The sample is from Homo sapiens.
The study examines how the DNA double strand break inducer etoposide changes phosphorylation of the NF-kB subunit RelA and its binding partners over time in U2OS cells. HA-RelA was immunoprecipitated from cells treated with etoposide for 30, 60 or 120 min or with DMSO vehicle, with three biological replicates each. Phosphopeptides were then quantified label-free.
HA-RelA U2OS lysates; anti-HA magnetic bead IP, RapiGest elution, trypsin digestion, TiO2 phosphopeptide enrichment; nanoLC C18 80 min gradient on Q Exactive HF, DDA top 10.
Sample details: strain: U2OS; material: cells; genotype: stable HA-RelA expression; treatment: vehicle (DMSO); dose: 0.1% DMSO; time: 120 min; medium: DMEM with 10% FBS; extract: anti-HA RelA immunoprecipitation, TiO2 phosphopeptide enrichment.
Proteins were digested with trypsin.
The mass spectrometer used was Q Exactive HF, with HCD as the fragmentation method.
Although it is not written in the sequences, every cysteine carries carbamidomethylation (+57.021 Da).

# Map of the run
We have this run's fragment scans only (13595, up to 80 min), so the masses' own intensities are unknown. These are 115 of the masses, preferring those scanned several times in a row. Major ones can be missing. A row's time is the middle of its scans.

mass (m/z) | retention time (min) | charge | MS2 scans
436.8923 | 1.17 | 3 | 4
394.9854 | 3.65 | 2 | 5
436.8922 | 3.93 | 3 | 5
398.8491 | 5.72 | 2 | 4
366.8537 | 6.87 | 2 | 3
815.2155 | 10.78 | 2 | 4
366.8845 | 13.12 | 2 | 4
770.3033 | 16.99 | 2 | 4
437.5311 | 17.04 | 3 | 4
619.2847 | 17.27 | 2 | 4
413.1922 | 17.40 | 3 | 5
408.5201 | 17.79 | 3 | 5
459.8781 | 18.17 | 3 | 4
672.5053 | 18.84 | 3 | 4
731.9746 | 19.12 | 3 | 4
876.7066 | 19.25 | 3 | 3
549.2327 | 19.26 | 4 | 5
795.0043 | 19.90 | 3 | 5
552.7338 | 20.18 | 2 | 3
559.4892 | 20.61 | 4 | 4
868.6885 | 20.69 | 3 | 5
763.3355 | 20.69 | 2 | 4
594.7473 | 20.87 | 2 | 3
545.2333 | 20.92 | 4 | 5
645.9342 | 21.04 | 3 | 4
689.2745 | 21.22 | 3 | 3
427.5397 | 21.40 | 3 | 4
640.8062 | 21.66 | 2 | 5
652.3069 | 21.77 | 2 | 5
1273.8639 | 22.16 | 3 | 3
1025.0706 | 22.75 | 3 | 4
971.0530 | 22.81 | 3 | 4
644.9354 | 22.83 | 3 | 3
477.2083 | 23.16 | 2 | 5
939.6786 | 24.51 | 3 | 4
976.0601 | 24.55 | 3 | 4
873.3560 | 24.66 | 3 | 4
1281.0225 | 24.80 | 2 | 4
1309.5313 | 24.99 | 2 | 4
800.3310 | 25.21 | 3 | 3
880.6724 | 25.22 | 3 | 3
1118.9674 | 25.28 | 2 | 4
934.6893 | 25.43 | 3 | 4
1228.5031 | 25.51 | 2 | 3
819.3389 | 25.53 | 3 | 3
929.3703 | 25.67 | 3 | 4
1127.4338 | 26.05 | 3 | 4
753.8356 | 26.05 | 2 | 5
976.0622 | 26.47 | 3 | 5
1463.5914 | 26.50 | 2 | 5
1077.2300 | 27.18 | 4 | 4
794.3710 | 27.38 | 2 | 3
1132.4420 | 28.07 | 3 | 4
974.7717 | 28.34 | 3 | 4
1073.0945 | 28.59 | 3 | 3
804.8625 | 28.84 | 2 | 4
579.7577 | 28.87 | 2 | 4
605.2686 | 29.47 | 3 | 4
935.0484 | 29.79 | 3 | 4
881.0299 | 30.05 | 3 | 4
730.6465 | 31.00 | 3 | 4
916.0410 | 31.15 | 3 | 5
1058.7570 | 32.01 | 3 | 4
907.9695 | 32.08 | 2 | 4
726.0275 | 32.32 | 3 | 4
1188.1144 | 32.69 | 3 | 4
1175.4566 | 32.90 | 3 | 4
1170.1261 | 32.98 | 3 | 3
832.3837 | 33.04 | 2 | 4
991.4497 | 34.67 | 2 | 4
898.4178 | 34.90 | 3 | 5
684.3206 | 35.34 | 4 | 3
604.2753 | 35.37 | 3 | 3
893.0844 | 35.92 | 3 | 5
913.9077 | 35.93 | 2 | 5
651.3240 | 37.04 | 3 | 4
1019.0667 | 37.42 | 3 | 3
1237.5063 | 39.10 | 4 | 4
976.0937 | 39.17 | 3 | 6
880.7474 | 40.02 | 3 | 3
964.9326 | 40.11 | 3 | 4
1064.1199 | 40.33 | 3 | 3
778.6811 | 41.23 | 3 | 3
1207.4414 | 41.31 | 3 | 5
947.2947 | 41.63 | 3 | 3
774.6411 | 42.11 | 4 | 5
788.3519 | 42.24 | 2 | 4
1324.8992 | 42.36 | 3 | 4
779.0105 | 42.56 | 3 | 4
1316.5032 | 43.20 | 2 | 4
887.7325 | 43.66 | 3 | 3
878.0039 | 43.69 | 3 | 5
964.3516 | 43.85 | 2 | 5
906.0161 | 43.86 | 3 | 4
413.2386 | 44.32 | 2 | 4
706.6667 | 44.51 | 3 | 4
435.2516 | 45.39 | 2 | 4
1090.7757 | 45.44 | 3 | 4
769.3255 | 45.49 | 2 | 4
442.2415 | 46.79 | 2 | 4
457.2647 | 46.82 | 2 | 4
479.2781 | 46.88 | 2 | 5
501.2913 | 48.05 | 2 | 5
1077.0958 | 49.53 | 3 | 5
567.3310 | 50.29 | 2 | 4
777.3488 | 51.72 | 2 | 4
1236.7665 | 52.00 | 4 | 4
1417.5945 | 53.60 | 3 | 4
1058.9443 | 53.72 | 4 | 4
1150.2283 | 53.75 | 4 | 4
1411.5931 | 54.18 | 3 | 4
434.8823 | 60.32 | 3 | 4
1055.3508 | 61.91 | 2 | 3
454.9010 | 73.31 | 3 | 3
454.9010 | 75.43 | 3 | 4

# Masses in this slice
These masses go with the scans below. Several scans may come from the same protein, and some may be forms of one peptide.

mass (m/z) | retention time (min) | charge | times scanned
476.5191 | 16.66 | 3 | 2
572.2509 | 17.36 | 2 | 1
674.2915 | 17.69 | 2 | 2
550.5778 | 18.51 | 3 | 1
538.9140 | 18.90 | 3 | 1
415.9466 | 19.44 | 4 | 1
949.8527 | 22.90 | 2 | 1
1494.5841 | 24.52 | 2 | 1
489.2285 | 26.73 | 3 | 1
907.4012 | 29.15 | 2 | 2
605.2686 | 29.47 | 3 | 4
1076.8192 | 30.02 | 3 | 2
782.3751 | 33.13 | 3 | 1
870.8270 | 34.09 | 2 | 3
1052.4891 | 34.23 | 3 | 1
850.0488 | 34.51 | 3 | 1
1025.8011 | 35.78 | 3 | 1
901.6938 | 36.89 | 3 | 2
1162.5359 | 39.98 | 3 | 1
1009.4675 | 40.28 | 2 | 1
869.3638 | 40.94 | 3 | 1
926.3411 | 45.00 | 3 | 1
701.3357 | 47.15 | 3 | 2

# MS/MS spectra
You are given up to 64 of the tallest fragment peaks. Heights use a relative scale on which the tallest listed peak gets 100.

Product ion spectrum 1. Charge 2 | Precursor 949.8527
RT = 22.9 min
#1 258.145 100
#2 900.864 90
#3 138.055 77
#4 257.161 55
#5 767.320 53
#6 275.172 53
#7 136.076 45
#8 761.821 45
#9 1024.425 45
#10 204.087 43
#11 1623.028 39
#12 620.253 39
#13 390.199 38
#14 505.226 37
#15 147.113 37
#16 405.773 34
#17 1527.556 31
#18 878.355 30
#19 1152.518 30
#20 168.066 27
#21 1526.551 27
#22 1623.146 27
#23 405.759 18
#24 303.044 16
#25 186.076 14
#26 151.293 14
Call: YDGES(+79.97)DKEQFDDDQK
Probability correct: 99%
Not ruled out: -
From: Calmodulin-regulated spectrin-associated protein 2 (CAMSAP2, Q08AD1)
Fragment annotation:
* 147.113 = y1
* 275.172 = y2
* 390.199 = y3
* 505.226 = y4
* 620.253 = y5
* 767.320 = y6
* 1024.425 = y8
* 1152.518 = y9
* 257.161 = y2-H2O
* 258.145 = y2-NH3
* 878.355 = y7-NH3
* 761.821 = y13-H3PO4 2+
* 1526.551 = b13-H3PO4
* 900.864 = precursor-H3PO4 2+
* 136.076 = Y immonium
* 1527.556 = b13-H3PO4 iso1

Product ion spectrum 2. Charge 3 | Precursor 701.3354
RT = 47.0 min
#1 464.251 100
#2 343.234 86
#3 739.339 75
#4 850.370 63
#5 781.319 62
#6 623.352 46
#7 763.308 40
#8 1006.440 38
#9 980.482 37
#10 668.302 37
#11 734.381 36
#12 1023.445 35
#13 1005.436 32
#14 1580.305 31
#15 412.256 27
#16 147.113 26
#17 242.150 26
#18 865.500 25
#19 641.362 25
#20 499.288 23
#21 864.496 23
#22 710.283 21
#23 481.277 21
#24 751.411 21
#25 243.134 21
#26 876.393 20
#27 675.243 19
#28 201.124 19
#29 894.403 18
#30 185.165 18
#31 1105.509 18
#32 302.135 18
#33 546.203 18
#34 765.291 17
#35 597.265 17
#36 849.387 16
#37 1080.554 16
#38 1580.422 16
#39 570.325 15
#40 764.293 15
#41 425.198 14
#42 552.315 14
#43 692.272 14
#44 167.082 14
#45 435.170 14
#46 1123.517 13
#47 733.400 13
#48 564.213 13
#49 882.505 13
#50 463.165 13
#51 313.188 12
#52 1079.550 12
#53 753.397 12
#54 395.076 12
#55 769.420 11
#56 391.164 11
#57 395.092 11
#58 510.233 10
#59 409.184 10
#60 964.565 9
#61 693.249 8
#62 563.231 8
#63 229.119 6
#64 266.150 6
Call: QMGYTEAIEVIQAASS(+79.97)PVK
Probability correct: 99%
Not ruled out: -
From: Nuclear factor NF-kappa-B p105 subunit (NFKB1, P19838)
Fragment annotation:
* 147.113 = y1
* 343.234 = y3
* 510.233 = y4
* 597.265 = y5
* 668.302 = y6
* 739.339 = y7
* 980.482 = y9
* 1079.550 = y10
* 710.283 = b6
* 781.319 = b7
* 894.403 = b8
* 1023.445 = b9
* 412.256 = y4-H3PO4
* 499.288 = y5-H3PO4
* 570.325 = y6-H3PO4
* 641.362 = y7-H3PO4
* 769.420 = y8-H3PO4
* 849.387 = y8-H2O
* 850.370 = y8-NH3
* 425.198 = y8-H2O 2+
* 882.505 = y9-H3PO4
* 463.165 = b4-NH3
* 563.231 = b5-H2O
* 564.213 = b5-NH3
* 692.272 = b6-H2O
* 693.249 = b6-NH3
* 763.308 = b7-H2O
* 764.293 = b7-NH3
* 876.393 = b8-H2O
* 1005.436 = b9-H2O
* 201.124 = int(EV-CO)
* 229.119 = int(EV)
* 242.150 = int(IQ)
* 243.134 = int(IE)
* 302.135 = int(TEA)
* 313.188 = int(IQA)
* 1006.440 = b9-H2O iso1

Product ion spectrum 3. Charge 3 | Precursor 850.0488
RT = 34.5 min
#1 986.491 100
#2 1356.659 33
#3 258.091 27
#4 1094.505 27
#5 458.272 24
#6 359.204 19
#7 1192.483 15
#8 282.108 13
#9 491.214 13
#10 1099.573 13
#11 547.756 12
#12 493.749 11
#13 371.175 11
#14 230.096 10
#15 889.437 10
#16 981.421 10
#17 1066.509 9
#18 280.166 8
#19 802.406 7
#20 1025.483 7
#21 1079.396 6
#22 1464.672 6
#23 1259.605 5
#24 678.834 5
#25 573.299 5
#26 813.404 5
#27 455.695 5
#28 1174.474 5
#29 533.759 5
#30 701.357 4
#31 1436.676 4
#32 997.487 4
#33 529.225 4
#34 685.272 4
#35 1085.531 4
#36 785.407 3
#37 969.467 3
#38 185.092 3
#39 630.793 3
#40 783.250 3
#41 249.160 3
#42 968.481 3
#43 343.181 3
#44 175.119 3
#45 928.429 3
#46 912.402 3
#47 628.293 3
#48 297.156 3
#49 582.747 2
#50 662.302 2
Call: SPDS(+79.97)CRPQALPCLPSTQDVPSR
Probability correct: 60%
Not ruled out: S(+79.97)PDSCRPQALPCLPSTQDVPSR (35%)
Same sequence; the site is what is uncertain.
From: Inversin (INVS, Q9Y283)
Fragment annotation (top candidate):
* 175.119 = y1
* 359.204 = y3
* 458.272 = y4
* 573.299 = y5
* 701.357 = y6
* 802.406 = y7
* 889.437 = y8
* 986.491 = y9
* 493.749 = y9 2+
* 1099.573 = y10
* 1259.605 = y11
* 1356.659 = y12
* 678.834 = y12 2+
* 185.092 = b2
* 783.250 = b6
* 1079.396 = b9
* 1192.483 = b10
* 968.481 = y9-H2O
* 969.467 = y9-NH3
* 282.108 = b3-H2O
* 685.272 = b6-H3PO4
* 455.695 = b8-H3PO4 2+
* 981.421 = b9-H3PO4
* 491.214 = b9-H3PO4 2+
* 1094.505 = b10-H3PO4
* 1174.474 = b10-H2O
* 547.756 = b10-H3PO4 2+
* 1464.672 = b13-H3PO4
* 230.096 = int(PC-CO)
* 258.091 = int(PC)
* 297.156 = int(PQA)
* 371.175 = int(LPC)
* 529.225 = int(PSTQD)
* 628.293 = int(PSTQDV)

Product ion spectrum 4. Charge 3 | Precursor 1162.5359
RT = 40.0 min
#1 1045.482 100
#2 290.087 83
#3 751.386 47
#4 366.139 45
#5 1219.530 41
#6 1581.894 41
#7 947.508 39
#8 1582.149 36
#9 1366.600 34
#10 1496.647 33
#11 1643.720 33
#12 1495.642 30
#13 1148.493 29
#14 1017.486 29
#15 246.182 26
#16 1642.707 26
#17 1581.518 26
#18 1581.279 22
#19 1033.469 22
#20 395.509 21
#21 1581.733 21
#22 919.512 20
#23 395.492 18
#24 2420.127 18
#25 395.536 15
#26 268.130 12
Call: APQAGSRT(+79.97)PVPSTVQANTFEFADAEEDDEVKV
Probability correct: 55%
Not ruled out: APQAGS(+79.97)RTPVPSTVQANTFEFADAEEDDEVKV (35%)
Same sequence; the site is what is uncertain.
From: Cdc42 effector protein 1 (CDC42EP1, Q00587)
Fragment annotation (top candidate):
* 246.182 = y2
* 1033.469 = y9
* 1148.493 = y10
* 1219.530 = y11
* 1366.600 = y12
* 1495.642 = y13
* 1642.707 = y14
* 1045.482 = b10
* 751.386 = b8-H3PO4
* 947.508 = b10-H3PO4
* 1017.486 = a10
* 1496.647 = y13 iso1
* 1643.720 = y14 iso1

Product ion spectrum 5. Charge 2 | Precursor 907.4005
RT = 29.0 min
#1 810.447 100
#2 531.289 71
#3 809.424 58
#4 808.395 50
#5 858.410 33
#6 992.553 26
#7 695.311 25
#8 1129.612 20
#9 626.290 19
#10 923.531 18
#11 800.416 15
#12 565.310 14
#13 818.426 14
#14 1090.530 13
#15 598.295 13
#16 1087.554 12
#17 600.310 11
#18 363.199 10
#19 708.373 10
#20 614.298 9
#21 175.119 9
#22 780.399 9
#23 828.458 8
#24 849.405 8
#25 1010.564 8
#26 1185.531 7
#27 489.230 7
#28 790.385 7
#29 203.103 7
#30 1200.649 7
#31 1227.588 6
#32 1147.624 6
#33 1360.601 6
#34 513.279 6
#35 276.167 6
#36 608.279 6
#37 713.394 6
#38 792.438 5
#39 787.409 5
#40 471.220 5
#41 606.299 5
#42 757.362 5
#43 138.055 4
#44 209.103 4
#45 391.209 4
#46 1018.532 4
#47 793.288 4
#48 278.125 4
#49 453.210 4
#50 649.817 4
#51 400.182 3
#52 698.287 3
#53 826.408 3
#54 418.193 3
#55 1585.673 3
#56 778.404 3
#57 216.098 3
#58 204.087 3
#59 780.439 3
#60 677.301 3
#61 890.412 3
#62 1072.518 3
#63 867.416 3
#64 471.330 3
Call: TTSQAHS(+79.97)LPLS(+79.97)PASTR
Probability correct: 99%
Not ruled out: -
From: Nuclear factor NF-kappa-B p105 subunit (NFKB1, P19838)
Fragment annotation:
* 175.119 = y1
* 276.167 = y2
* 363.199 = y3
* 531.289 = y5
* 698.287 = y6
* 203.103 = b2
* 418.193 = b4
* 489.230 = b5
* 626.290 = b6
* 793.288 = b7
* 513.279 = y5-H2O
* 600.310 = y6-H3PO4
* 713.394 = y7-H3PO4
* 810.447 = y8-H3PO4
* 890.412 = y8-H2O
* 923.531 = y9-H3PO4
* 1090.530 = y10-H3PO4
* 1227.588 = y11-H3PO4
* 614.298 = y11-H3PO4 2+
* 649.817 = y12-H3PO4 2+
* 757.362 = y14-H3PO4 2+
* 400.182 = b4-H2O
* 471.220 = b5-H2O
* 608.279 = b6-H2O
* 695.311 = b7-H3PO4
* 808.395 = b8-H3PO4
* 1018.532 = b10-H3PO4
* 1185.531 = b11-H3PO4
* 598.295 = a6
* 858.410 = precursor-H3PO4 2+
* 209.103 = int(AH)
* 216.098 = int(SQ)

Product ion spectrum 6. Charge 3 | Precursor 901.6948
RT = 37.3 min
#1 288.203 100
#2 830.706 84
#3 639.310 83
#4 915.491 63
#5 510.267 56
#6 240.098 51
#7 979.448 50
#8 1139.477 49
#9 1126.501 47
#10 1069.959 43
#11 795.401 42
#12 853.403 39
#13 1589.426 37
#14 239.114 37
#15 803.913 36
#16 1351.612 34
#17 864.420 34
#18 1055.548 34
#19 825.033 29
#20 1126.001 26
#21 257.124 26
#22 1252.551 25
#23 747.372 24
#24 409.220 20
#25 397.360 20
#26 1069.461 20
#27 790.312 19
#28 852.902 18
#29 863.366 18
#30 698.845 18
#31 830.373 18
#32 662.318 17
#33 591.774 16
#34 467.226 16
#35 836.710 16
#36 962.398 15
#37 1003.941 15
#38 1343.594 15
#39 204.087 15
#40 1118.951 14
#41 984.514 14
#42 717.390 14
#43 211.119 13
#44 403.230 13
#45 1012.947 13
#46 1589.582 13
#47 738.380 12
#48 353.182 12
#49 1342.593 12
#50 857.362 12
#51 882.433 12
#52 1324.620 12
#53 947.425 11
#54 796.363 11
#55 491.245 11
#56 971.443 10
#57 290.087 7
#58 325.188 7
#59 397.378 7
Call: QQIDELRDS(+79.97)DSVCDS(+79.97)GVETSFR
Probability correct: 80%
Not ruled out: QQIDELRDSDS(+79.97)VCDS(+79.97)GVETSFR (10%)
Same sequence; the site is what is uncertain.
From: Nuclear factor NF-kappa-B p105 subunit (NFKB1, P19838)
Fragment annotation (top candidate):
* 409.220 = y3
* 510.267 = y4
* 639.310 = y5
* 738.380 = y6
* 795.401 = y7
* 962.398 = y8
* 257.124 = b2
* 864.420 = y8-H3PO4
* 979.448 = y9-H3PO4
* 1139.477 = y10-H3PO4
* 239.114 = b2-H2O
* 240.098 = b2-NH3
* 353.182 = b3-NH3
* 467.226 = b4-H2O
* 591.774 = b10-H3PO4 2+

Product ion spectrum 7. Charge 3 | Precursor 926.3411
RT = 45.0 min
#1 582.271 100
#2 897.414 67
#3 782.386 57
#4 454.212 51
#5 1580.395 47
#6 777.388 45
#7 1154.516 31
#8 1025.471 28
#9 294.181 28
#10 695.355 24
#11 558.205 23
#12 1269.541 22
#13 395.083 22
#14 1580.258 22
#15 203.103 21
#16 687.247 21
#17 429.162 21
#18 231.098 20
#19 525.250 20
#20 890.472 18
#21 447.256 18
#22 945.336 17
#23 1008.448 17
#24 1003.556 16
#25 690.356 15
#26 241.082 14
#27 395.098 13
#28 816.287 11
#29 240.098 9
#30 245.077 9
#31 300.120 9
Call: TES(+79.97)EEEEENAS(+79.97)LDEQDSLGACFK
Probability correct: 95%
Not ruled out: -
From: Histone lysine demethylase PHF8 (PHF8, Q9UPP1)
Fragment annotation:
* 294.181 = y2
* 454.212 = y3
* 525.250 = y4
* 582.271 = y5
* 695.355 = y6
* 782.386 = y7
* 897.414 = y8
* 1025.471 = y9
* 1154.516 = y10
* 1269.541 = y11
* 231.098 = b2
* 1008.448 = y9-NH3
* 300.120 = b3-H3PO4
* 429.162 = b4-H3PO4
* 558.205 = b5-H3PO4
* 687.247 = b6-H3PO4
* 816.287 = b7-H3PO4
* 945.336 = b8-H3PO4
* 203.103 = a2
* 245.077 = int(DE)

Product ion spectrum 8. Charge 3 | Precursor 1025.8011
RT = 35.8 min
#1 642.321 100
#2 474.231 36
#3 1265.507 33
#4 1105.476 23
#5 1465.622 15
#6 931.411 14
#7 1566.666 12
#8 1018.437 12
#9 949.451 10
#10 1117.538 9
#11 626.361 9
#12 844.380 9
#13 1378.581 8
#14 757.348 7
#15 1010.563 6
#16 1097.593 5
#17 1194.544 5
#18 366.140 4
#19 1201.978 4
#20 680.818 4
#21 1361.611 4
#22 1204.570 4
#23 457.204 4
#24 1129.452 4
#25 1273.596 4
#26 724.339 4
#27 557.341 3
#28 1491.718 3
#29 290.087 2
Call: VTSLRS(+79.97)PGASVSSSLTSLCSSSSDPAPSDR
Probability correct: 85%
Not ruled out: -
From: NHS-like protein 3 (NHSL3, Q9P206)
Fragment annotation:
* 474.231 = y4
* 642.321 = y6
* 757.348 = y7
* 844.380 = y8
* 931.411 = y9
* 1018.437 = y10
* 1105.476 = y11
* 1265.507 = y12
* 1378.581 = y13
* 1465.622 = y14
* 1566.666 = y15
* 557.341 = b5
* 724.339 = b6
* 949.451 = b9
* 457.204 = y4-NH3
* 626.361 = b6-H3PO4
* 1117.538 = b11-H2O
* 1204.570 = b12-H2O
* 1491.718 = b15-H2O

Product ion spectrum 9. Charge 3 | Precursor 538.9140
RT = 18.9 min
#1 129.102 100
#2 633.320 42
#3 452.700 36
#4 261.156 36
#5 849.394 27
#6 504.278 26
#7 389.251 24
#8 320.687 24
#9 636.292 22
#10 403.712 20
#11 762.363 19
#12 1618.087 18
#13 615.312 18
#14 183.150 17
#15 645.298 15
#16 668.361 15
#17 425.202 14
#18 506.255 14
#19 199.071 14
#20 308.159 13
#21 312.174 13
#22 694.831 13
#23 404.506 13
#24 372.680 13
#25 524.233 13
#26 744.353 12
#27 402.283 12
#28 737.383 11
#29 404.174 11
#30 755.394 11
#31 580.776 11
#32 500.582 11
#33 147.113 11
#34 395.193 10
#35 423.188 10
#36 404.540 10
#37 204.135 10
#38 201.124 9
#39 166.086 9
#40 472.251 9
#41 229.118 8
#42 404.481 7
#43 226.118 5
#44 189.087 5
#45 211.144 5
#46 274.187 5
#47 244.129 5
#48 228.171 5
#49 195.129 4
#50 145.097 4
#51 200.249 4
Call: KVELS(+79.97)ESEEDKGGK
Probability correct: 99%
Not ruled out: -
From: Serine/arginine repetitive matrix protein 1 (SRRM1, Q8IYB3)
Fragment annotation:
* 147.113 = y1
* 204.135 = y2
* 261.156 = y3
* 389.251 = y4
* 195.129 = y4 2+
* 504.278 = y5
* 633.320 = y6
* 762.363 = y7
* 849.394 = y8
* 425.202 = y8 2+
* 228.171 = b2
* 129.102 = y1-H2O
* 244.129 = y3-NH3
* 615.312 = y6-H2O
* 308.159 = y6-H2O 2+
* 744.353 = y7-H2O
* 372.680 = y7-H2O 2+
* 524.233 = y10-H3PO4 2+
* 580.776 = y11-H3PO4 2+
* 645.298 = y12-H3PO4 2+
* 694.831 = y13-H3PO4 2+
* 211.144 = b2-NH3
* 668.361 = b6-H3PO4
* 755.394 = b7-H3PO4
* 506.255 = precursor-H3PO4 3+
* 201.124 = int(VE-CO)
* 229.118 = int(VE)

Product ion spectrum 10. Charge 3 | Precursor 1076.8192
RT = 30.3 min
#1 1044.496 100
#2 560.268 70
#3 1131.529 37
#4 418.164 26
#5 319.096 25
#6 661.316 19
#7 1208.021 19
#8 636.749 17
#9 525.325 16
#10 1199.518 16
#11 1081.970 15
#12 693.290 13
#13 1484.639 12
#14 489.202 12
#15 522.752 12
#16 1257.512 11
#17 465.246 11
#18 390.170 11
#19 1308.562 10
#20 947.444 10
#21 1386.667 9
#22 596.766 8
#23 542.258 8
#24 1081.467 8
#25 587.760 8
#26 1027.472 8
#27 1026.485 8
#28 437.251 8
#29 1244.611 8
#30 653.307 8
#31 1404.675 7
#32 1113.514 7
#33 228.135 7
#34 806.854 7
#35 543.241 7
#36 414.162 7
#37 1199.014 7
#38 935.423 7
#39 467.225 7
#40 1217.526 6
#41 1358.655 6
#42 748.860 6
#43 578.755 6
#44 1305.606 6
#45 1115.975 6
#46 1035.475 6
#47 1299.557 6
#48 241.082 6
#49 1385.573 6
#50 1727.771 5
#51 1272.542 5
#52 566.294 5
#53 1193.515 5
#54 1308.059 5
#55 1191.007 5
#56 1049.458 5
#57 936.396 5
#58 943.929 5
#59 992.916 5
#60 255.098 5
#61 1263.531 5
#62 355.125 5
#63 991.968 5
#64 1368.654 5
Call: VDLHTS(+79.97)GEHSELVQEENLSPGTQTPSNDK
Probability correct: 60%
Not ruled out: VDLHTSGEHS(+79.97)ELVQEENLSPGTQTPSNDK (25%)
Same sequence; the site is what is uncertain.
From: Zinc finger protein 281 (ZNF281, Q9Y2X9)
Fragment annotation (top candidate):
* 560.268 = y5
* 661.316 = y6
* 947.444 = y9
* 1044.496 = y10
* 522.752 = y10 2+
* 1131.529 = y11
* 1244.611 = y12
* 1358.655 = y13
* 465.246 = b4
* 566.294 = b5
* 636.749 = b11 2+
* 1385.573 = b12
* 693.290 = b12 2+
* 1484.639 = b13
* 806.854 = b14 2+
* 992.916 = b17 2+
* 1049.458 = b18 2+
* 542.258 = y5-H2O
* 543.241 = y5-NH3
* 1026.485 = y10-H2O
* 1027.472 = y10-NH3
* 1113.514 = y11-H2O
* 1727.771 = y16-NH3
* 587.760 = b11-H3PO4 2+
* 1386.667 = b13-H3PO4
* 943.929 = b17-H3PO4 2+
* 437.251 = a4
* 228.135 = int(VQ)
* 414.162 = int(PSND)
* 467.225 = int(DLHT)

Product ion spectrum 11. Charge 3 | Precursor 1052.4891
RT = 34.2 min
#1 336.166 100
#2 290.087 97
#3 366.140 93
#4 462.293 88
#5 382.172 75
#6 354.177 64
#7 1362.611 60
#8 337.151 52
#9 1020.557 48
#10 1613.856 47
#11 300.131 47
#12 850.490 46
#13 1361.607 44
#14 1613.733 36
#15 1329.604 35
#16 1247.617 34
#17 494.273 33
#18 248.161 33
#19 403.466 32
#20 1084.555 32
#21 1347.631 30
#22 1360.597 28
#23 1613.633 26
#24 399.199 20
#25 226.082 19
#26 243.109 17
Call: no confident match

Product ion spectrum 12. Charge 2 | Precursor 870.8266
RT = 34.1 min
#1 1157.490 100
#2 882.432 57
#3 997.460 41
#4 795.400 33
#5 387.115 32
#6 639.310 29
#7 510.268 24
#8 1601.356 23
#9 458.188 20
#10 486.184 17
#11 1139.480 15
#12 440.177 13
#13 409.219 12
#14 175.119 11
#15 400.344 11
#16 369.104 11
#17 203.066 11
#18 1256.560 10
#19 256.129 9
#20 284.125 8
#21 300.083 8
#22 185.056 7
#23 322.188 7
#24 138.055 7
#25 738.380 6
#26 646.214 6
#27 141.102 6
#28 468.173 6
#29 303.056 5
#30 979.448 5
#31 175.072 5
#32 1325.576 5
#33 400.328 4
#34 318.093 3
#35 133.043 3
Call: DSDS(+79.97)VCDSGVETSFR
Probability correct: 98%
Not ruled out: -
From: Nuclear factor NF-kappa-B p105 subunit (NFKB1, P19838)
Fragment annotation:
* 175.119 = y1
* 322.188 = y2
* 409.219 = y3
* 510.268 = y4
* 639.310 = y5
* 738.380 = y6
* 795.400 = y7
* 882.432 = y8
* 997.460 = y9
* 1157.490 = y10
* 1256.560 = y11
* 203.066 = b2
* 318.093 = b3
* 979.448 = y9-H2O
* 1139.480 = y10-H2O
* 1325.576 = y12-H3PO4
* 185.056 = b2-H2O
* 300.083 = b3-H2O
* 387.115 = b4-H3PO4
* 486.184 = b5-H3PO4
* 646.214 = b6-H3PO4
* 175.072 = a2
* 133.043 = C(cam) immonium

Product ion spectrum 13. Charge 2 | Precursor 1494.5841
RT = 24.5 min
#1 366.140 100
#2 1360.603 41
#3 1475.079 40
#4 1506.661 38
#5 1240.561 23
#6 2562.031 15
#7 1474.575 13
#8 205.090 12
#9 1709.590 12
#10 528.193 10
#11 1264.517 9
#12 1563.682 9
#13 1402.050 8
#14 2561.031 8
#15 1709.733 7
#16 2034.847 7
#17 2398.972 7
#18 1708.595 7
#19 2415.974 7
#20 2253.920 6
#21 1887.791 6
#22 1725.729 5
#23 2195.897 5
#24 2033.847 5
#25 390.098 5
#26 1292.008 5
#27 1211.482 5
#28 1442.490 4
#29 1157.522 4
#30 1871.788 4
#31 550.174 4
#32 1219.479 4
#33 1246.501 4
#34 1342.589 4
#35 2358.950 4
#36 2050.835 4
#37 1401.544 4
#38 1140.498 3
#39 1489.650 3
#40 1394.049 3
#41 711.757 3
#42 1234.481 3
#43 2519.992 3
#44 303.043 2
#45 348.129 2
Call: no confident match

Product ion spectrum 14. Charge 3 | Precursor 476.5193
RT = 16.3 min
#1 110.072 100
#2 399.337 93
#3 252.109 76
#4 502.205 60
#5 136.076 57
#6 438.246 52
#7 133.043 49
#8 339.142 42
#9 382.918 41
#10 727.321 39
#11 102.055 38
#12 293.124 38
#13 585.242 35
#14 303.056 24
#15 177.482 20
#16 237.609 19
Call: HNSYTCEAT(+79.97)HK
Probability correct: 95%
Not ruled out: -
Fragment annotation:
* 252.109 = b2
* 339.142 = b3
* 502.205 = b4
* 438.246 = y4-H3PO4
* 727.321 = y6-H3PO4
* 585.242 = b5-H2O
* 293.124 = b5-H2O 2+
* 102.055 = E immonium
* 110.072 = H immonium
* 133.043 = C(cam) immonium
* 136.076 = Y immonium

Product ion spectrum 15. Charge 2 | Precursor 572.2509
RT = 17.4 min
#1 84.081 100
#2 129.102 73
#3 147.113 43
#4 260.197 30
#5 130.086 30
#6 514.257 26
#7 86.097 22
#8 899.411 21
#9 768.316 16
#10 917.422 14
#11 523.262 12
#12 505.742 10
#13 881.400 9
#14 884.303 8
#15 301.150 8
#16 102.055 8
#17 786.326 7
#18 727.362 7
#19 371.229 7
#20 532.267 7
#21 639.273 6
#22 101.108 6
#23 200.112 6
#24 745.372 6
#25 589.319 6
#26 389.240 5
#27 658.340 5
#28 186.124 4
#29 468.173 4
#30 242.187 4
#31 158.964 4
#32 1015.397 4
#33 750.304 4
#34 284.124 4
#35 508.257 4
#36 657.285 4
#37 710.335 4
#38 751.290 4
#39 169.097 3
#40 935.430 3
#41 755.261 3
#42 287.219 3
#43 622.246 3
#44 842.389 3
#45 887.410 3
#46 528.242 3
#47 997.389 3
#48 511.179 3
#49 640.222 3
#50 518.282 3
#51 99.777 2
Call: KGDSS(+79.97)AEELK
Probability correct: 75%
Not ruled out: KGDS(+79.97)SAEELK (20%)
Same sequence; the site is what is uncertain.
From: Large ribosomal subunit protein eL13 (RPL13, P26373)
Fragment annotation (top candidate):
* 147.113 = y1
* 260.197 = y2
* 389.240 = y3
* 518.282 = y4
* 589.319 = y5
* 1015.397 = y9
* 186.124 = b2
* 301.150 = b3
* 755.261 = b7
* 884.303 = b8
* 997.389 = b9
* 129.102 = y1-H2O
* 130.086 = y1-NH3
* 242.187 = y2-H2O
* 371.229 = y3-H2O
* 658.340 = y6-H3PO4
* 745.372 = y7-H3PO4
* 917.422 = y9-H3PO4
* 169.097 = b2-NH3
* 284.124 = b3-NH3
* 528.242 = b6-H3PO4
* 657.285 = b7-H3PO4
* 786.326 = b8-H3PO4
* 899.411 = b9-H3PO4
* 101.108 = a1
* 523.262 = precursor-H3PO4 2+
* 84.081 = K-NH3 immonium
* 86.097 = L/I immonium
* 102.055 = E immonium

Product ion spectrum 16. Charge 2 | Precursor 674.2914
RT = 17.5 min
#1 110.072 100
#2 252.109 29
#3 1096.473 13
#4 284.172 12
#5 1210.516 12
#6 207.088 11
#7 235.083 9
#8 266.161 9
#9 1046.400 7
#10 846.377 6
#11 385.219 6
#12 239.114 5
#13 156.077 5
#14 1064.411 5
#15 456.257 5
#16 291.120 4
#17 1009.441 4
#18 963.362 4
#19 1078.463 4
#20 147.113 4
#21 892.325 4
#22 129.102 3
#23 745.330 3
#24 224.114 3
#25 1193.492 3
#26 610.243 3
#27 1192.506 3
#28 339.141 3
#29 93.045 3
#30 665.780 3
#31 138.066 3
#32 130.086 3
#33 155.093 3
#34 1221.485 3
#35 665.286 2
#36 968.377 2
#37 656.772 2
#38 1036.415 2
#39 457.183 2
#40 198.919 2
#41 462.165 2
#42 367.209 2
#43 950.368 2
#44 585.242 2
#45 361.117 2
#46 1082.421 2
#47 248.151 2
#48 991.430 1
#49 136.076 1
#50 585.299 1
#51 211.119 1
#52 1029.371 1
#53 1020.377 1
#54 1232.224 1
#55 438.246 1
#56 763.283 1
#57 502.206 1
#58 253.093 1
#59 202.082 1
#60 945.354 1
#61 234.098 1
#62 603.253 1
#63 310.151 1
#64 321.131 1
Relative to scan 14, this peptide measures about 79.97 Da lighter. Recurring here: scan 14's b2, b3 and b4.
Call: HNSYTCEATHK
Probability correct: 99%
Not ruled out: -
Fragment annotation:
* 147.113 = y1
* 284.172 = y2
* 385.219 = y3
* 456.257 = y4
* 585.299 = y5
* 745.330 = y6
* 846.377 = y7
* 1009.441 = y8
* 1096.473 = y9
* 1210.516 = y10
* 252.109 = b2
* 339.141 = b3
* 502.206 = b4
* 603.253 = b5
* 763.283 = b6
* 892.325 = b7
* 963.362 = b8
* 1064.411 = b9
* 129.102 = y1-H2O
* 130.086 = y1-NH3
* 266.161 = y2-H2O
* 367.209 = y3-H2O
* 438.246 = y4-H2O
* 991.430 = y8-H2O
* 1078.463 = y9-H2O
* 1192.506 = y10-H2O
* 1193.492 = y10-NH3
* 234.098 = b2-H2O
* 235.083 = b2-NH3
* 321.131 = b3-H2O
* 585.242 = b5-H2O
* 945.354 = b8-H2O
* 1046.400 = b9-H2O
* 224.114 = a2
* 1036.415 = a9
* 665.286 = precursor-H2O 2+
* 665.780 = precursor-NH3 2+
* 202.082 = int(NS)
* 211.119 = int(TH-CO)
* 239.114 = int(TH)
* 310.151 = int(ATH)
* 361.117 = int(CEA)
* 462.165 = int(TCEA)
* 110.072 = H immonium
* 136.076 = Y immonium

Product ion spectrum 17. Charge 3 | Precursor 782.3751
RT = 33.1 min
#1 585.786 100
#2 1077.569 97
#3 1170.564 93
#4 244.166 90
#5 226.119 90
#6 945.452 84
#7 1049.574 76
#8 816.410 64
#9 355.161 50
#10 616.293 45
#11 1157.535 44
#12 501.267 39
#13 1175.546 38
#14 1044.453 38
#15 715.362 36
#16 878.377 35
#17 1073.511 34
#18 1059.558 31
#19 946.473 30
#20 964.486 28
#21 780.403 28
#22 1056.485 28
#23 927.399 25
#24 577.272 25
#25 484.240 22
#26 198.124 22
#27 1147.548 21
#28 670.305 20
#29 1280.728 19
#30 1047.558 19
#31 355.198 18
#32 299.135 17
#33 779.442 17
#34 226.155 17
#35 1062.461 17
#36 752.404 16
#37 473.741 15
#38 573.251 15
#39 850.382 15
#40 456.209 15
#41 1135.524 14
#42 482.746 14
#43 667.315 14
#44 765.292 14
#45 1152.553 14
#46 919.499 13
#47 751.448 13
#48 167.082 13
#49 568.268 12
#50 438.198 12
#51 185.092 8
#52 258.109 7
Call: ASAS(+79.97)PDRIPSLPQETVDQEPK
Probability correct: 80%
Not ruled out: AS(+79.97)ASPDRIPSLPQETVDQEPK (20%)
Same sequence; the site is what is uncertain.
From: Polycomb group protein ASXL1 (ASXL1, Q8IXJ9)
Fragment annotation (top candidate):
* 244.166 = y2
* 501.267 = y4
* 616.293 = y5
* 715.362 = y6
* 816.410 = y7
* 945.452 = y8
* 1073.511 = y9
* 1170.564 = y10
* 585.786 = y10 2+
* 765.292 = b7
* 878.377 = b8
* 1062.461 = b10
* 1175.546 = b11
* 226.155 = y2-H2O
* 355.198 = y3-H2O
* 484.240 = y4-NH3
* 1056.485 = y9-NH3
* 1152.553 = y10-H2O
* 577.272 = y10-NH3 2+
* 299.135 = b4-H3PO4
* 667.315 = b7-H3PO4
* 780.403 = b8-H3PO4
* 964.486 = b10-H3PO4
* 1044.453 = b10-H2O
* 482.746 = b10-H3PO4 2+
* 1077.569 = b11-H3PO4
* 1157.535 = b11-H2O
* 850.382 = a8
* 1147.548 = a11
* 167.082 = int(PS-H2O)
* 185.092 = int(PS)
* 198.124 = int(PQ-CO)
* 226.119 = int(PQ)
* 258.109 = int(QE)
* 355.161 = int(PQE)
* 456.209 = int(PQET)
* 670.305 = int(PQETVD)

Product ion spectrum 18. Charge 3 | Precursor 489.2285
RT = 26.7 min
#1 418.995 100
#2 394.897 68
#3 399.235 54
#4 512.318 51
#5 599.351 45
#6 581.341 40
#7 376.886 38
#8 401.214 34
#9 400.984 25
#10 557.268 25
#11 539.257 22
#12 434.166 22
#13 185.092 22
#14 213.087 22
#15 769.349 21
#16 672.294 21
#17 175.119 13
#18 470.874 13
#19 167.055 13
Call: RLEISPDSS(+79.97)PER
Probability correct: 70%
Not ruled out: RLEISPDS(+79.97)SPER (30%)
Same sequence; the site is what is uncertain.
From: Plakophilin-2 (PKP2, Q99959)
Fragment annotation (top candidate):
* 175.119 = y1
* 401.214 = y3
* 434.166 = y7 2+
* 399.235 = b3
* 512.318 = b4
* 599.351 = b5
* 557.268 = y5-H3PO4
* 672.294 = y6-H3PO4
* 769.349 = y7-H3PO4
* 581.341 = b5-H2O
* 185.092 = int(SP)
* 213.087 = int(PD)

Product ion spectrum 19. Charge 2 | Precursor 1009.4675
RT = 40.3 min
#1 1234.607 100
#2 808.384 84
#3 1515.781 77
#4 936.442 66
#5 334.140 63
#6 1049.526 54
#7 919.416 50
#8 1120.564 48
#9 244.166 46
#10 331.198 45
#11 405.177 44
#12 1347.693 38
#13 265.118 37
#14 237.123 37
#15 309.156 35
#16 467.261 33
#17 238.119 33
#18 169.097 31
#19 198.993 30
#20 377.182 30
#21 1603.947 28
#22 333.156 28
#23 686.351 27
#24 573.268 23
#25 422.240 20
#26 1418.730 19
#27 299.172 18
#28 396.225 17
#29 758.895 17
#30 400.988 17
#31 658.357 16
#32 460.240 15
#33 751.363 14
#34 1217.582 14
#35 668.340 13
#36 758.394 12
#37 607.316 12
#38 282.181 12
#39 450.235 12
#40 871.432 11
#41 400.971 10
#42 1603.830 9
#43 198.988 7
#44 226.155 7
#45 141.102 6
Call: TYS(+79.97)APAINAIQGGSFESPK
Probability correct: 98%
Not ruled out: -
From: Oxysterol-binding protein-related protein 3 (OSBPL3, Q9H4L5)
Fragment annotation:
* 244.166 = y2
* 331.198 = y3
* 460.240 = y4
* 751.363 = y7
* 808.384 = y8
* 936.442 = y9
* 1049.526 = y10
* 1120.564 = y11
* 1234.607 = y12
* 1347.693 = y13
* 1418.730 = y14
* 1515.781 = y15
* 758.394 = y15 2+
* 265.118 = b2
* 226.155 = y2-H2O
* 919.416 = y9-NH3
* 1217.582 = y12-NH3
* 334.140 = b3-H3PO4
* 405.177 = b4-H3PO4
* 573.268 = b6-H3PO4
* 686.351 = b7-H3PO4
* 871.432 = b9-H3PO4
* 237.123 = a2
* 141.102 = int(AP-CO)
* 169.097 = int(AP)
* 282.181 = int(PAI)
* 299.172 = int(AIN)
* 396.225 = int(PAIN)
* 467.261 = int(PAINA)
* 758.895 = y15 2+ iso1

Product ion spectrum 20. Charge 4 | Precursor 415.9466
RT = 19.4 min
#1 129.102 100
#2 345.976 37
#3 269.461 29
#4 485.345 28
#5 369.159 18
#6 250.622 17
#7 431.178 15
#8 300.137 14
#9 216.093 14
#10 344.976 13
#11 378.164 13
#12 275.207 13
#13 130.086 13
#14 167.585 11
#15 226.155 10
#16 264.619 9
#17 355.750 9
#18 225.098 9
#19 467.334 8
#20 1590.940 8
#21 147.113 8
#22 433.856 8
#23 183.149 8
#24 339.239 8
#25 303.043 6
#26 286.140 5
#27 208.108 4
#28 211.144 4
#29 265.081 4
Call: HSHS(+79.97)PASS(+79.97)PKPLKK
Probability correct: 70%
Not ruled out: HSHS(+79.97)PAS(+79.97)SPKPLKK (20%); HS(+79.97)HSPASS(+79.97)PKPLKK (5%)
Same sequence; the site is what is uncertain.
From: Junctophilin-1 (JPH1, Q9HDC5)
Fragment annotation (top candidate):
* 147.113 = y1
* 275.207 = y2
* 485.345 = y4
* 355.750 = y6 2+
* 225.098 = b2
* 265.081 = b4 2+
* 129.102 = y1-H2O
* 130.086 = y1-NH3
* 467.334 = y4-H2O
* 431.178 = b4-H3PO4
* 216.093 = b4-H3PO4 2+
* 264.619 = b5-H3PO4 2+
* 300.137 = b6-H3PO4 2+
* 339.239 = int(KPL)

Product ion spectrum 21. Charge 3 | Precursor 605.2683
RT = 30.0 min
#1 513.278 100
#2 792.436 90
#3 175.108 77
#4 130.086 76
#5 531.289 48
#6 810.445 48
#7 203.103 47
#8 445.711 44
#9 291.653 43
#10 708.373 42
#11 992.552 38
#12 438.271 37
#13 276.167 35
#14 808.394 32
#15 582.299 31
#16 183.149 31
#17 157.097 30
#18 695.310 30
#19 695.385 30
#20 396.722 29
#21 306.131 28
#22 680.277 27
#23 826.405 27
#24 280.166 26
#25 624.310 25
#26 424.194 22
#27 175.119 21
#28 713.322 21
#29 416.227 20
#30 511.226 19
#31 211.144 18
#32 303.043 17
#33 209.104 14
Same neutral mass as scan 5, at another charge. A modification may sit on another residue here, which would move the fragments between the two sites. Recurring here: that scan's b2, y1 and y2.
Call: TTSQAHSLPLS(+79.97)PAS(+79.97)TR
Probability correct: 95%
Not ruled out: -
From: Nuclear factor NF-kappa-B p105 subunit (NFKB1, P19838)
Fragment annotation:
* 175.119 = y1
* 276.167 = y2
* 306.131 = y5 2+
* 203.103 = b2
* 713.322 = b7
* 826.405 = b8
* 416.227 = y4-H3PO4
* 513.278 = y5-H3PO4
* 680.277 = y6-H3PO4
* 445.711 = y8-H3PO4 2+
* 695.310 = b7-H2O
* 808.394 = b8-H2O
* 175.108 = a2
* 183.149 = int(LP-CO)
* 209.104 = int(AH)
* 211.144 = int(LP)
* 424.194 = int(SQAH)

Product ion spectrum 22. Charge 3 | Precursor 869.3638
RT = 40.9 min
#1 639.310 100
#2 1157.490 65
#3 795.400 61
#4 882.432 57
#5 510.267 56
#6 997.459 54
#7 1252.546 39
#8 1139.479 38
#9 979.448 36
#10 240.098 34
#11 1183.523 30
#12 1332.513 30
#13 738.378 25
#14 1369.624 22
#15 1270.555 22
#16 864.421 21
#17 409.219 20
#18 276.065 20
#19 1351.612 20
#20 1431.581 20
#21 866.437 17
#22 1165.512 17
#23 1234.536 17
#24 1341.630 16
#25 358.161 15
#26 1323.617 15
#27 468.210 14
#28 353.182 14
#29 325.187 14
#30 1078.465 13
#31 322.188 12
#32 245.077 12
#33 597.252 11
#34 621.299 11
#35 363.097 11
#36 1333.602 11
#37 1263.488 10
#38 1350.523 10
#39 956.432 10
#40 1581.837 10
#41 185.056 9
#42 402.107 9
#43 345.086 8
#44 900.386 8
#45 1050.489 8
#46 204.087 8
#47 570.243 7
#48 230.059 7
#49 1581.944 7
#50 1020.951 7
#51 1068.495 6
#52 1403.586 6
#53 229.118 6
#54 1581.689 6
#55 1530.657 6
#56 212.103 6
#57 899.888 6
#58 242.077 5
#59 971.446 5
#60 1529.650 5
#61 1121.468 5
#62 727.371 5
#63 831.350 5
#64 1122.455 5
Against scan 12, the neutral mass is about 865.43 Da heavier. Recurring here: scan 12's y3, y4, y5, y6, y7, y8, y9 and y10. Moved by the same mass: scan 12's b2 to 1068.495 (b9 here), b3 to 1183.523 (b10 here).
Call: (-17.03)-QQIDELRDSDS(+79.97)VCDSGVETSFR
Probability correct: 60%
Not ruled out: (-17.03)-QQIDELRDS(+79.97)DSVCDSGVETSFR (30%); (-17.03)-QQIDELRDSDSVCDS(+79.97)GVETSFR (10%)
Same sequence; the site is what is uncertain.
From: Nuclear factor NF-kappa-B p105 subunit (NFKB1, P19838)
Fragment annotation (top candidate):
* 322.188 = y2
* 409.219 = y3
* 510.267 = y4
* 639.310 = y5
* 738.378 = y6
* 795.400 = y7
* 882.432 = y8
* 997.459 = y9
* 1157.490 = y10
* 240.098 = b2
* 353.182 = b3
* 468.210 = b4
* 597.252 = b5
* 866.437 = b7
* 1068.495 = b9
* 1183.523 = b10
* 1350.523 = b11
* 621.299 = y5-H2O
* 864.421 = y8-H2O
* 979.448 = y9-H2O
* 1139.479 = y10-H2O
* 570.243 = y10-H2O 2+
* 899.888 = y16-H3PO4 2+
* 956.432 = y17-H3PO4 2+
* 1020.951 = y18-H3PO4 2+
* 1078.465 = y19-H3PO4 2+
* 1050.489 = b9-H2O
* 1165.512 = b10-H2O
* 1252.546 = b11-H3PO4
* 1332.513 = b11-H2O
* 1351.612 = b12-H3PO4
* 1431.581 = b12-H2O
* 212.103 = a2
* 325.187 = a3
* 229.118 = int(ID)
* 245.077 = int(DE)
* 276.065 = int(CD)
* 345.086 = int(CDS-H2O)
* 358.161 = int(IDE)
* 363.097 = int(CDS)
* 900.386 = y16-H3PO4 2+ iso1

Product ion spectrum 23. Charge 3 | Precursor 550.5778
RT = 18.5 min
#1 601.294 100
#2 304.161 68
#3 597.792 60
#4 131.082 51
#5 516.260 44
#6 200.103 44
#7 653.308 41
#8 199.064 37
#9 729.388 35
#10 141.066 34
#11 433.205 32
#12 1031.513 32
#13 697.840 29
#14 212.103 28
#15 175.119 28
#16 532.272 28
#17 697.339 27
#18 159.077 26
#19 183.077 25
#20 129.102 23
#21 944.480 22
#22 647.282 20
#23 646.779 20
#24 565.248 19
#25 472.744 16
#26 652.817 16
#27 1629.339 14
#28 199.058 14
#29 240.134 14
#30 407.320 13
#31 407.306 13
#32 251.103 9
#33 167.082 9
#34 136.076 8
Call: GTAQYSSQKS(+79.97)VEER
Probability correct: 99%
Not ruled out: -
From: Plakophilin-2 (PKP2, Q99959)
Fragment annotation:
* 175.119 = y1
* 304.161 = y2
* 433.205 = y3
* 532.272 = y4
* 565.248 = y9 2+
* 646.779 = y10 2+
* 159.077 = b2
* 601.294 = y5-H3PO4
* 729.388 = y6-H3PO4
* 944.480 = y8-H3PO4
* 472.744 = y8-H3PO4 2+
* 1031.513 = y9-H3PO4
* 516.260 = y9-H3PO4 2+
* 597.792 = y10-H3PO4 2+
* 697.339 = y12-H3PO4 2+
* 141.066 = b2-H2O
* 212.103 = b3-H2O
* 131.082 = a2
* 200.103 = int(AQ)
* 251.103 = int(YS)
* 136.076 = Y immonium
* 647.282 = y10 2+ iso1
* 697.840 = y12-H3PO4 2+ iso1

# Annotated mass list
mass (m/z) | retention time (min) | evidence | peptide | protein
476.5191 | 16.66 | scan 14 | HNSYTCEAT(+79.97)HK | -
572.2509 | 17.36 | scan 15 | KGDSS(+79.97)AEELK (site uncertain) | RPL13
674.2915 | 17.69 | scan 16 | HNSYTCEATHK | -
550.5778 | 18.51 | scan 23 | GTAQYSSQKS(+79.97)VEER | PKP2
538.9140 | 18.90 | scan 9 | KVELS(+79.97)ESEEDKGGK | SRRM1
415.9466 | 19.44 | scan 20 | HSHS(+79.97)PASS(+79.97)PKPLKK (site uncertain) | JPH1
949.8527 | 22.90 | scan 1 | YDGES(+79.97)DKEQFDDDQK | CAMSAP2
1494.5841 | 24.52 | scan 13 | unlabelled | -
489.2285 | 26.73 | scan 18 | RLEISPDSS(+79.97)PER (site uncertain) | PKP2
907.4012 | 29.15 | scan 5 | TTSQAHS(+79.97)LPLS(+79.97)PASTR | NFKB1
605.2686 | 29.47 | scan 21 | TTSQAHSLPLS(+79.97)PAS(+79.97)TR | NFKB1
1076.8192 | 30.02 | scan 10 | VDLHTS(+79.97)GEHSELVQEENLSPGTQTPSNDK (site uncertain) | ZNF281
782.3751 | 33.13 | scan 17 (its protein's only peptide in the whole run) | ASAS(+79.97)PDRIPSLPQETVDQEPK (site uncertain) | ASXL1 (rests on one peptide)
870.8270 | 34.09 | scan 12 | DSDS(+79.97)VCDSGVETSFR | NFKB1
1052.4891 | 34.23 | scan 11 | unlabelled | -
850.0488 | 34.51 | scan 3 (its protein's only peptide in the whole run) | SPDS(+79.97)CRPQALPCLPSTQDVPSR (site uncertain) | INVS (rests on one peptide)
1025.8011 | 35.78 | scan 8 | VTSLRS(+79.97)PGASVSSSLTSLCSSSSDPAPSDR | NHSL3
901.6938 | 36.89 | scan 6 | QQIDELRDS(+79.97)DSVCDS(+79.97)GVETSFR (site uncertain) | NFKB1
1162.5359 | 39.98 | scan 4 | APQAGSRT(+79.97)PVPSTVQANTFEFADAEEDDEVKV (site uncertain) | CDC42EP1
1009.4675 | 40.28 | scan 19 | TYS(+79.97)APAINAIQGGSFESPK | OSBPL3
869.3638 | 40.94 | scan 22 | (-17.03)-QQIDELRDSDS(+79.97)VCDSGVETSFR (site uncertain) | NFKB1
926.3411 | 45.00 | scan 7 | TES(+79.97)EEEEENAS(+79.97)LDEQDSLGACFK | PHF8
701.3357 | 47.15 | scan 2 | QMGYTEAIEVIQAASS(+79.97)PVK | NFKB1

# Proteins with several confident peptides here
- Scans 2, 5, 6, 12, 21 and 22: 4 peptides of Nuclear factor NF-kappa-B p105 subunit (NFKB1, P19838). These scans cover residues 878-934 of its 968 residues.
- Scans 18 and 23: 2 peptides of Plakophilin-2 (PKP2, Q99959). These scans cover residues 126-139 and 147-158 of its 881 residues.